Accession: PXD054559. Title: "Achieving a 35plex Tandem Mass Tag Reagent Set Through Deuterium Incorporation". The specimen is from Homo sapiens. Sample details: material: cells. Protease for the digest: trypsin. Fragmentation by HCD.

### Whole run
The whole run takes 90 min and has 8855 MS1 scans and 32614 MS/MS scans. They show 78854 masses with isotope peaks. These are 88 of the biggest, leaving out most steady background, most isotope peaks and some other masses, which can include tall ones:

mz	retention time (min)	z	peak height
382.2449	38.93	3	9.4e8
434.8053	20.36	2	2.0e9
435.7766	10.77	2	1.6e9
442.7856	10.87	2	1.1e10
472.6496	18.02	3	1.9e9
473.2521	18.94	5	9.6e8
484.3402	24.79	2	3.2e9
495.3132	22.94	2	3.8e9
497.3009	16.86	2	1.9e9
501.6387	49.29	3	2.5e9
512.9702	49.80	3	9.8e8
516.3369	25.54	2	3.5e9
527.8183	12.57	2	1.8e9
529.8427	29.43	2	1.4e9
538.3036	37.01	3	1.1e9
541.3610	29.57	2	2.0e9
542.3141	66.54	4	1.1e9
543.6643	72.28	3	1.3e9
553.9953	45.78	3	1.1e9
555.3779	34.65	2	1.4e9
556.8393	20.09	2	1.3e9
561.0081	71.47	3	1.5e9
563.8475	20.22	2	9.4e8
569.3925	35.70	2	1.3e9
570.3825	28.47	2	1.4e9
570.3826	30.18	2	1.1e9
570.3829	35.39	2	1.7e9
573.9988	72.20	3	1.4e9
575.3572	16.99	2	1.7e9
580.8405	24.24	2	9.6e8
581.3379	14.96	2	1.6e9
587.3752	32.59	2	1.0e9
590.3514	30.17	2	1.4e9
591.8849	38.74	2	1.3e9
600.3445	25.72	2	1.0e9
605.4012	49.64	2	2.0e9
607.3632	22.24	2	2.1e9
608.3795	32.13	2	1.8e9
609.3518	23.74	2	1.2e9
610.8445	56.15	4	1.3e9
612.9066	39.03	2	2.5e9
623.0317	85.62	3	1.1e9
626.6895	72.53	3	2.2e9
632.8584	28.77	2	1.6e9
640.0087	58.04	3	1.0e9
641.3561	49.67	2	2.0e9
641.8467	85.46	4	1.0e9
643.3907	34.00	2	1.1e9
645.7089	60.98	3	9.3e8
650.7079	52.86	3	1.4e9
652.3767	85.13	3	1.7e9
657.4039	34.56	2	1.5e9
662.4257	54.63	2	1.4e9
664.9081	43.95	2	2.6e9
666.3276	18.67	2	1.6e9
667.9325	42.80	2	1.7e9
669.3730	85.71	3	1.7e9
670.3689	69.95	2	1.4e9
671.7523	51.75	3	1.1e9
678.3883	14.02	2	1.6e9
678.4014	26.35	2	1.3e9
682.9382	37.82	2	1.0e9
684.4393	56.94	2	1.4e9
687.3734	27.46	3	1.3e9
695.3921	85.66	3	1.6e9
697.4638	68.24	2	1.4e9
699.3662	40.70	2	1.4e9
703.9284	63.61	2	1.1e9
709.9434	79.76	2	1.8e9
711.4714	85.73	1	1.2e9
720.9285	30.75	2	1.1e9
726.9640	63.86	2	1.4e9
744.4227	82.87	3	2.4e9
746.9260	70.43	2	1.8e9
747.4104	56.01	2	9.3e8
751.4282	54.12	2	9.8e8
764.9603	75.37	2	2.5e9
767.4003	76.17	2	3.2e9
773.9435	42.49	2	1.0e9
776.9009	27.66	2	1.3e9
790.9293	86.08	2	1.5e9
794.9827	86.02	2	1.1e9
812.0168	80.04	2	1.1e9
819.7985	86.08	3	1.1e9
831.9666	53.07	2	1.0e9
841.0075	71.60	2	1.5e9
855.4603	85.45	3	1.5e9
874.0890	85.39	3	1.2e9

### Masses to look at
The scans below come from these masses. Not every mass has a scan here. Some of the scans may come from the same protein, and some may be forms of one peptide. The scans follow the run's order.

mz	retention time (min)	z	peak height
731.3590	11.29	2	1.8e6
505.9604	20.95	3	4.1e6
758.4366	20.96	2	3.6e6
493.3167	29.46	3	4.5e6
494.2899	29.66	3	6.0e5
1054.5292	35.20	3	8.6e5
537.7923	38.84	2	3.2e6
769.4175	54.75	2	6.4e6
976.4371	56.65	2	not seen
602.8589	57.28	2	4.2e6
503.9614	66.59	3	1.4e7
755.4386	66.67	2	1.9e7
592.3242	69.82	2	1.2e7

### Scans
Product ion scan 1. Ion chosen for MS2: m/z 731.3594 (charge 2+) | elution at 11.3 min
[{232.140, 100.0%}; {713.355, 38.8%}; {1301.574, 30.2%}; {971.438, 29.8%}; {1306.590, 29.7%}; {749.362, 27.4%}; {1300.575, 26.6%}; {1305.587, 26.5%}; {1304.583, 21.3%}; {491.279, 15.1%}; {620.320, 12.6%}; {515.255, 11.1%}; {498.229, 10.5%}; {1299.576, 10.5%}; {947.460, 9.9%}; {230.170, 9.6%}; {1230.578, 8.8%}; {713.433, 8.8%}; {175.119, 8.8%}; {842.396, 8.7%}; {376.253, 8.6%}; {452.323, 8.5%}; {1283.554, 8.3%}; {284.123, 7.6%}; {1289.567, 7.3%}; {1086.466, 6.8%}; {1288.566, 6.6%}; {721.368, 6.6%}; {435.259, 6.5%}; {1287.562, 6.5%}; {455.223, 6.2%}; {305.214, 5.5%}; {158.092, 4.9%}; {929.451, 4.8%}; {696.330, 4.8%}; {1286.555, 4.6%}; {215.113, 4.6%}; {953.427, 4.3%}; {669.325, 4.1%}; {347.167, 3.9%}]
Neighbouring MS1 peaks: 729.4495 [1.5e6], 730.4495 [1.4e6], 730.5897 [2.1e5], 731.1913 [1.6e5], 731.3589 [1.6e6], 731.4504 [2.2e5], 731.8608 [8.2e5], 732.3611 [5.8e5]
Annotated peaks:
175.119: y1
232.140: y2
347.167: y3
515.255: y5
713.355: y7
842.396: y8
971.438: y9
1086.466: y10
376.253: b1
491.279: b2
620.320: b3
749.362: b4
947.460: b6
1230.578: b9
158.092: y1-NH3
215.113: y2-NH3
498.229: y5-NH3
696.330: y7-NH3
953.427: y9-H2O
929.451: b6-H2O
721.368: a4
284.123: internal-PAD
305.214: tag ion
Candidate: [TMTpro]-ADEEPTPADGR
Reliability: confident, 99%
Source protein: Uncharacterized protein KIAA1143 (KIAA1143, Q96AT1)

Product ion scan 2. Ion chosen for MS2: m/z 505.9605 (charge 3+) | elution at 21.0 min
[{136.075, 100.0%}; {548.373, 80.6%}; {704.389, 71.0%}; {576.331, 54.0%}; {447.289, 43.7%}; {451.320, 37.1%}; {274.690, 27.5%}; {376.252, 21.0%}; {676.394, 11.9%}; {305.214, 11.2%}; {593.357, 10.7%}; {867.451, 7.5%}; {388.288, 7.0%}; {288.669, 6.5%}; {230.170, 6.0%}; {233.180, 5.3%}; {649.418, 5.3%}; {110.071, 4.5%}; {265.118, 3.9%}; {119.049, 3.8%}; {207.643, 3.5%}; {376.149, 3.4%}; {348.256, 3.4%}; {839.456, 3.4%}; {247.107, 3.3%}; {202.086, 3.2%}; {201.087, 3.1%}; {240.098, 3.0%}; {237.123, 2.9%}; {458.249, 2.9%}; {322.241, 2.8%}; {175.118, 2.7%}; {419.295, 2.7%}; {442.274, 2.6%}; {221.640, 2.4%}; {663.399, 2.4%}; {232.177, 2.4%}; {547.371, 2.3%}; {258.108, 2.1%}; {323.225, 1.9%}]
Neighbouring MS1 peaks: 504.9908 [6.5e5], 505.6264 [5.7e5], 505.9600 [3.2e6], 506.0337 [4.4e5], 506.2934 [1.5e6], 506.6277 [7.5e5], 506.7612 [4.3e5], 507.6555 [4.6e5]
Annotated peaks:
451.320: y1
548.373: y2
274.690: y2++
649.418: y3
376.252: b1
447.289: b2
576.331: b3
704.389: b4
867.451: b5
348.256: a1
419.295: a2
676.394: a4
839.456: a5
201.087: internal-AE
237.123: internal-YT-CO
240.098: internal-EQ-H2O
247.107: internal-YT-H2O
258.108: internal-EQ
265.118: internal-YT
136.075: imm. Y
305.214: tag ion
Candidate: [TMTpro]-AAEQYTPK[TMTpro]
Reliability: confident, 99%
Source protein: Fatty acid synthase (FASN, P49327)

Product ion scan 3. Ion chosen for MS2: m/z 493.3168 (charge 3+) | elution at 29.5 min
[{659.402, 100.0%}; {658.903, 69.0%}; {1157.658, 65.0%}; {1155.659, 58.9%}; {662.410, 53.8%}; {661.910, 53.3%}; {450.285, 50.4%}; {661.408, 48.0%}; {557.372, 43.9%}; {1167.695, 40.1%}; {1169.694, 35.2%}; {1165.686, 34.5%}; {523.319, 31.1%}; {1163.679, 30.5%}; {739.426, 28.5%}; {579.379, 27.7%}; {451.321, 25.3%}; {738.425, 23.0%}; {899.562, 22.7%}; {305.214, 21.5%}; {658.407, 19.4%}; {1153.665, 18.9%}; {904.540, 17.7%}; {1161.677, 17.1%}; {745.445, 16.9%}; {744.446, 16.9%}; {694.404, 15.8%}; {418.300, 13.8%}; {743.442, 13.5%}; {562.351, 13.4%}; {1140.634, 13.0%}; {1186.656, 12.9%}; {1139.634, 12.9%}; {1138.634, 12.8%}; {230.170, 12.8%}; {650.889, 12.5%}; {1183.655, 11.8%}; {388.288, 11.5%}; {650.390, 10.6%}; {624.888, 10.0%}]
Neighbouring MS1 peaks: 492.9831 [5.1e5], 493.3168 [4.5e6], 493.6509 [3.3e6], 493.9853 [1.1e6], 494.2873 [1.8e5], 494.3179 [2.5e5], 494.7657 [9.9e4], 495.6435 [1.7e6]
Annotated peaks:
451.321: y1
579.379: y2
694.404: y3
904.540: y5
418.300: b1
899.562: b5
450.285: b5++
562.351: y2-NH3
557.372: b2-NH3
305.214: tag ion
Candidate: [TMTpro]-LRPLDQK[TMTpro]
Reliability: confident, 99%
Source protein: Neuroguidin (NGDN, Q8NEJ9)

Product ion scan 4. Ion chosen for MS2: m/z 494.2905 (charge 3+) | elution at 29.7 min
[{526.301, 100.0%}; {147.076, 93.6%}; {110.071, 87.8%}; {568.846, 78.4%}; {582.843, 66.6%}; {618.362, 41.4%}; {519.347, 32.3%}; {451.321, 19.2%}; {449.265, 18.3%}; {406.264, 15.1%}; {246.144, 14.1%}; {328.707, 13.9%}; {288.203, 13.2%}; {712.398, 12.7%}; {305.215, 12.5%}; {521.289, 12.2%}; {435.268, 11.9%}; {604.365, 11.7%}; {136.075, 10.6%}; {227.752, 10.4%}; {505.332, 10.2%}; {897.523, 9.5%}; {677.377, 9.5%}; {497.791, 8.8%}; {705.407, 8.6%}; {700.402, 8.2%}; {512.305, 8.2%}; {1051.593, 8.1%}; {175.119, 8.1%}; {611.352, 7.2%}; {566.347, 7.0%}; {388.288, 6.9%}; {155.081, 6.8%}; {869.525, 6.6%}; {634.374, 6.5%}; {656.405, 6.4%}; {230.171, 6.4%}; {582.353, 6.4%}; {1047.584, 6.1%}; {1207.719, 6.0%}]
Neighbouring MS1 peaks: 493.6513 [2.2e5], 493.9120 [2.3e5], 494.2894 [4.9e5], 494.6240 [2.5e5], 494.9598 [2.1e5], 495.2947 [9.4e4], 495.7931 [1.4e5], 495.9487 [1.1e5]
Annotated peaks:
147.076: y1
246.144: y2
897.523: b5
449.265: b5++
497.791: b6++
1051.593: b7
526.301: b7++
582.843: b8++
618.362: b9++
869.525: a5
155.081: internal-PG
110.071: imm. H
305.215: tag ion
Candidate: [TMTpro]-RHEGLPGLAVQ
Reliability: confident, 99%
Source protein: Fatty acid synthase (FASN, P49327)

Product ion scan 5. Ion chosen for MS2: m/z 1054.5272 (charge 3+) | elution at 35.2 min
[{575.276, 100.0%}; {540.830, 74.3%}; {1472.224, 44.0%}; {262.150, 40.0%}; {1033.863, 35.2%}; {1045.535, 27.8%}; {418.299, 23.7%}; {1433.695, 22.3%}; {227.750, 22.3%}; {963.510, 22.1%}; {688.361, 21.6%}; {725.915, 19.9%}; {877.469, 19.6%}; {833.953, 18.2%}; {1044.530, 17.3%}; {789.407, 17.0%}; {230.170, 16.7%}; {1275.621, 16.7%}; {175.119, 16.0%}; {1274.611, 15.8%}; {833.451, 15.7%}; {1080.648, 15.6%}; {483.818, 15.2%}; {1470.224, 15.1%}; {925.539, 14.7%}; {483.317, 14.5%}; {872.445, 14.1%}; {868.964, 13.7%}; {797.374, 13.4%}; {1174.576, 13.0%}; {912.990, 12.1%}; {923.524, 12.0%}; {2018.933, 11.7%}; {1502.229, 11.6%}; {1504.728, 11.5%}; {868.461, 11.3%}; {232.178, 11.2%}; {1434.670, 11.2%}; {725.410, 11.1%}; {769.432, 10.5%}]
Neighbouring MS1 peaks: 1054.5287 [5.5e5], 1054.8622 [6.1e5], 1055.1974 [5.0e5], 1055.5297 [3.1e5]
Annotated peaks:
175.119: y1
262.150: y2
575.276: y5
688.361: y6
789.407: y7
418.299: b1
483.317: b3++
1080.648: b4
540.830: b4++
725.410: b8++
833.451: b10++
872.445: y8-CH4SO
1044.530: y10-CH4SO
868.461: b11-NH3++
483.818: b3++ iso1
833.953: b10++ iso1
868.964: b11-NH3++ iso1
Candidate: [TMTpro]-IK[TMTpro]DDGPSQSESATETAM[Oxidation]TLPSESR
Reliability: fairly confident, 90%
Source protein: Leucine-rich repeat-containing protein 40 (LRRC40, Q9H9A6)

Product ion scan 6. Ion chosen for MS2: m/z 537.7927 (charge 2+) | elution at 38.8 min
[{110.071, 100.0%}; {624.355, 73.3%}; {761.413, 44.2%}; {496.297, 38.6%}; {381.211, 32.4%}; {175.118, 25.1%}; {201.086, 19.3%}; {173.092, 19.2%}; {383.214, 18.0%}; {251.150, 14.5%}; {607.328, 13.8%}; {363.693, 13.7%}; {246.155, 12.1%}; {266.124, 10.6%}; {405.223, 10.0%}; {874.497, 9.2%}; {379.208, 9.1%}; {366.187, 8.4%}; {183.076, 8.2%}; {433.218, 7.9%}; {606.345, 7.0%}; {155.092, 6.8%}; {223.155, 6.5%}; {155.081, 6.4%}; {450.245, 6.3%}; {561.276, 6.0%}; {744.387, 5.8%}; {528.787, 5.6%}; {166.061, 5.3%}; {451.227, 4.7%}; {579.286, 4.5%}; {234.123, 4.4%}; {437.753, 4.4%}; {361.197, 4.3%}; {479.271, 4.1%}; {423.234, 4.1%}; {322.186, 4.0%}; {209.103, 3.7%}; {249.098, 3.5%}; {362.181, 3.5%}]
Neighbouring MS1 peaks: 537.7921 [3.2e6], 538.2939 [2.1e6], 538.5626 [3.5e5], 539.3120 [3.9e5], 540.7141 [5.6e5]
Annotated peaks: no assignments
Candidate: no peptide assigned

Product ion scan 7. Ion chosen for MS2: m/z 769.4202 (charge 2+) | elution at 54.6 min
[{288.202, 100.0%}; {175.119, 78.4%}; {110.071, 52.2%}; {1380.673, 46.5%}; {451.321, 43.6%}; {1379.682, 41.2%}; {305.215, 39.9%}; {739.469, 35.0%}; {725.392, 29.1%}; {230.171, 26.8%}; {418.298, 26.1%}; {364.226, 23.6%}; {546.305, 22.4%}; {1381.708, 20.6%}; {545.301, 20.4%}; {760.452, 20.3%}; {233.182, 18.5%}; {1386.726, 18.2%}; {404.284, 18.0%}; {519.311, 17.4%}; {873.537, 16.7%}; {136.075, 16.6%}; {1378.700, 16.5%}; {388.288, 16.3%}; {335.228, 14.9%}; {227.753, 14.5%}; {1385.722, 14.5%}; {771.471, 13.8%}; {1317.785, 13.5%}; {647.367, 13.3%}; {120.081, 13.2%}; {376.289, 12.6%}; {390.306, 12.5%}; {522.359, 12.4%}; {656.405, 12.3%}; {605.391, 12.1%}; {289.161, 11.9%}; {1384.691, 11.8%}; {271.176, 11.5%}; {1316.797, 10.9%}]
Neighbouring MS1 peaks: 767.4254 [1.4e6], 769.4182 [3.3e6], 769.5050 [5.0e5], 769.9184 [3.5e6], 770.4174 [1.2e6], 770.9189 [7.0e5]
Annotated peaks: no assignments
Candidate: unknown

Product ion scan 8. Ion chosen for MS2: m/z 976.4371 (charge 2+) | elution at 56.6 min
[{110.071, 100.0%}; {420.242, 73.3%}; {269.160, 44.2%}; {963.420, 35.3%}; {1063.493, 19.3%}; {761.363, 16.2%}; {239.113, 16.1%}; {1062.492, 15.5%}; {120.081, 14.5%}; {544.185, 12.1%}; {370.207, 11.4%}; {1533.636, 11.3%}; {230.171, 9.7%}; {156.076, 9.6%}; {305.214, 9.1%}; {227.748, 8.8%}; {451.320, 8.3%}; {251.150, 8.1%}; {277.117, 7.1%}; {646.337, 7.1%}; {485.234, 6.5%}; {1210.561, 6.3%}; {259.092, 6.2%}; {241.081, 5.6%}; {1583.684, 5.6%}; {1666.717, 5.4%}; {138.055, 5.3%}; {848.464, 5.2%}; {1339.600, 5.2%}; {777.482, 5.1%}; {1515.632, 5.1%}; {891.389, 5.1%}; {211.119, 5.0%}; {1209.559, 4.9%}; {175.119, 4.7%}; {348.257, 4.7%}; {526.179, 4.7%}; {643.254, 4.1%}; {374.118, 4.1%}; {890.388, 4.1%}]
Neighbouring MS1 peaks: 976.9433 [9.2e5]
Annotated peaks:
269.160: y2
370.207: y3
485.234: y4
890.388: y7
420.242: b1
646.337: b3
761.363: b4
963.420: b6
1062.492: b7
1209.559: b8
251.150: y2-H2O
211.119: internal-TH-CO
239.113: internal-TH
241.081: internal-EE-H2O
259.092: internal-EE
277.117: internal-FE
374.118: internal-EED
544.185: internal-PEDSD
643.254: internal-PEDSDV
110.071: imm. H
120.081: imm. F
305.214: tag ion
1063.493: b7 iso1
1210.561: b8 iso1
Candidate: [TMTpro]-DPEDSDVFEEDTHL
Reliability: confident, 99%
Source protein: Podocalyxin-like protein 2 (PODXL2, Q9NZ53)

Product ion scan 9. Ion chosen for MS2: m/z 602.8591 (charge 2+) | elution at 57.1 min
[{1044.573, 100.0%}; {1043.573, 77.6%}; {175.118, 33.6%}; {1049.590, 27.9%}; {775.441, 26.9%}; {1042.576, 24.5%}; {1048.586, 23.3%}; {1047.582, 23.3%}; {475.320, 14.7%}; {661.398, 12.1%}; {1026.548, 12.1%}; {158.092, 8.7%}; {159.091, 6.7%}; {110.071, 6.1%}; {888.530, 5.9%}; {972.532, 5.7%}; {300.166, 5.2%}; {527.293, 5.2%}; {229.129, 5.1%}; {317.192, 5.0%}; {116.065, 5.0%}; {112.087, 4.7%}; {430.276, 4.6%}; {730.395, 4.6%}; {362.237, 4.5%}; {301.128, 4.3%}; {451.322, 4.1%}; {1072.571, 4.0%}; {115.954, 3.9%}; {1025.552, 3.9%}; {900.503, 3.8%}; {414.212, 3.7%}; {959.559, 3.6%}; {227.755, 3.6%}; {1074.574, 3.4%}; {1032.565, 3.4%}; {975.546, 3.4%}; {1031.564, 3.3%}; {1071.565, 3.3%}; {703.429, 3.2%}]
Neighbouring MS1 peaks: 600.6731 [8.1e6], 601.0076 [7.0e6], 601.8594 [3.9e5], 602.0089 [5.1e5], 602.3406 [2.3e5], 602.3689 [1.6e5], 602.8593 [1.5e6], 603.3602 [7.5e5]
Annotated peaks:
175.118: y1
317.192: y3
430.276: y4
730.395: y6
362.237: b1
475.320: b2
661.398: b3
775.441: b4
888.530: b5
959.559: b6
158.092: y1-NH3
229.129: y2-NH3
300.166: y3-NH3
527.293: y5-NH3
414.212: internal-LWN
112.087: imm. R-NH3
159.091: imm. W
Candidate: [TMTpro]-GLWNLAAR
Reliability: confident, 99%
Source protein: BLOC-2 complex member HPS5 (HPS5, Q9UPZ3)

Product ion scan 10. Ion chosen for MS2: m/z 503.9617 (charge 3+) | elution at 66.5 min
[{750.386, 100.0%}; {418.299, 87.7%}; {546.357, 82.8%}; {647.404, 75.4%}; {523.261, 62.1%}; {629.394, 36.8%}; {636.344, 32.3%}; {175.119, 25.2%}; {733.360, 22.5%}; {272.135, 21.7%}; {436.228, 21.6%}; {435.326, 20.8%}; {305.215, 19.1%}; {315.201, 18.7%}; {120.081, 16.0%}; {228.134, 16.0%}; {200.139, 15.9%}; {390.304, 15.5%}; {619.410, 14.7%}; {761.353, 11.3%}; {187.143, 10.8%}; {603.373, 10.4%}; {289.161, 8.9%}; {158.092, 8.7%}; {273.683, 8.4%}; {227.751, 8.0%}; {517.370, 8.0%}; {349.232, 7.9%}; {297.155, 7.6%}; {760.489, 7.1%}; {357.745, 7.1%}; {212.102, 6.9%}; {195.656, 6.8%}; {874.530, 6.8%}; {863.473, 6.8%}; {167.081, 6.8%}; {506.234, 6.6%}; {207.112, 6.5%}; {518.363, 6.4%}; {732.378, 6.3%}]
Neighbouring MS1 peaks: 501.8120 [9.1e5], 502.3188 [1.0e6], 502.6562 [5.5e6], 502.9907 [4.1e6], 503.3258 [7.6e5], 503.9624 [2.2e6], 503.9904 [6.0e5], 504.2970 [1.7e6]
Annotated peaks:
175.119: y1
289.161: y2
436.228: y3
523.261: y4
636.344: y5
750.386: y6
863.473: y7
418.299: b1
546.357: b2
647.404: b3
760.489: b4
874.530: b5
158.092: y1-NH3
272.135: y2-NH3
506.234: y4-NH3
732.378: y6-H2O
733.360: y6-NH3
629.394: b3-H2O
390.304: a1
518.363: a2
619.410: a3
200.139: internal-IN-CO
228.134: internal-IN
120.081: imm. F
305.215: tag ion
Candidate: [TMTpro]-LQTINLSFNR
Reliability: confident, 99%
Source protein: Leucine-rich repeat-containing protein 40 (LRRC40, Q9H9A6)

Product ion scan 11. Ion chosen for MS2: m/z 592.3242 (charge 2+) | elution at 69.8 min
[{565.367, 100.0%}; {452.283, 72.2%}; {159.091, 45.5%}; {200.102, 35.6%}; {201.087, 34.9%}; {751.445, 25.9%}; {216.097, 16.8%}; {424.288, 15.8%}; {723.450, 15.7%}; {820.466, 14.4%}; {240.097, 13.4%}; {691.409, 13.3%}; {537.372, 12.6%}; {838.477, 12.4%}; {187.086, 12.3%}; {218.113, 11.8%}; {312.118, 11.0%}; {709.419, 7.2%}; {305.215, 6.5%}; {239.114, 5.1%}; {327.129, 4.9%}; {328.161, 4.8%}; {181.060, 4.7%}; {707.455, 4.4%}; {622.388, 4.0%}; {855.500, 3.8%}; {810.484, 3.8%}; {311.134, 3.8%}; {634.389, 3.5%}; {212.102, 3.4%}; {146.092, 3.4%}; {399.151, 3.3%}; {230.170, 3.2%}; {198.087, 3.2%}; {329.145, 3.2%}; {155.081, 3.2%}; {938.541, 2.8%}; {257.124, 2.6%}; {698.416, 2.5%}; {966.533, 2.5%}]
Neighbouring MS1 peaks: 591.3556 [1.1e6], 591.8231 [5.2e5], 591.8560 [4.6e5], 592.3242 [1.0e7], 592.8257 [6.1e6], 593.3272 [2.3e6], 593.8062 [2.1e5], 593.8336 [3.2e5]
Annotated peaks:
218.113: y2
452.283: b1
565.367: b2
751.445: b3
838.477: b4
966.533: b5
200.102: y2-H2O
201.087: y2-NH3
328.161: y3-H2O
329.145: y3-NH3
820.466: b4-H2O
424.288: a1
537.372: a2
723.450: a3
810.484: a4
938.541: a5
198.087: internal-SQ-H2O
216.097: internal-SQ
257.124: internal-QQ
159.091: imm. W
305.215: tag ion
Candidate: [TMTpro]-FLWSQQA
Reliability: fairly confident, 95%
Source protein: BLOC-2 complex member HPS5 (HPS5, Q9UPZ3)

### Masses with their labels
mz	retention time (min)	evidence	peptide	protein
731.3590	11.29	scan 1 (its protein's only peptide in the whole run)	[TMTpro]-ADEEPTPADGR	KIAA1143 (rests on one peptide)
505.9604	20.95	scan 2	[TMTpro]-AAEQYTPK[TMTpro]	FASN
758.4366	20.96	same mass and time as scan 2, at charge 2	[TMTpro]-AAEQYTPK[TMTpro]	FASN
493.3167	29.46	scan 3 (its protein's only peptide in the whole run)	[TMTpro]-LRPLDQK[TMTpro]	NGDN (rests on one peptide)
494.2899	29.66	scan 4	[TMTpro]-RHEGLPGLAVQ	FASN
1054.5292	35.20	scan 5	[TMTpro]-IK[TMTpro]DDGPSQSESATETAM[Oxidation]TLPSESR	LRRC40
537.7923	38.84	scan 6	unassigned	-
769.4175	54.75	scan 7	unassigned	-
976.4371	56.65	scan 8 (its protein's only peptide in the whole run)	[TMTpro]-DPEDSDVFEEDTHL	PODXL2 (rests on one peptide)
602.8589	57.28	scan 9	[TMTpro]-GLWNLAAR	HPS5
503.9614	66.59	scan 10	[TMTpro]-LQTINLSFNR	LRRC40
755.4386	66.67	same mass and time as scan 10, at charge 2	[TMTpro]-LQTINLSFNR	LRRC40
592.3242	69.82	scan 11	[TMTpro]-FLWSQQA	HPS5

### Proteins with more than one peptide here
- Scans 2 and 4: 2 peptides of Fatty acid synthase (FASN, P49327). These scans cover residues 2049-2059 and 2429-2436 of its 2511 residues.
- Scans 5 and 10: 2 peptides of Leucine-rich repeat-containing protein 40 (LRRC40, Q9H9A6). These scans cover residues 369-392 and 497-506 of its 602 residues.
- Scans 9 and 11: 2 peptides of BLOC-2 complex member HPS5 (HPS5, Q9UPZ3). These scans cover residues 368-375 and 1123-1129 of its 1129 residues.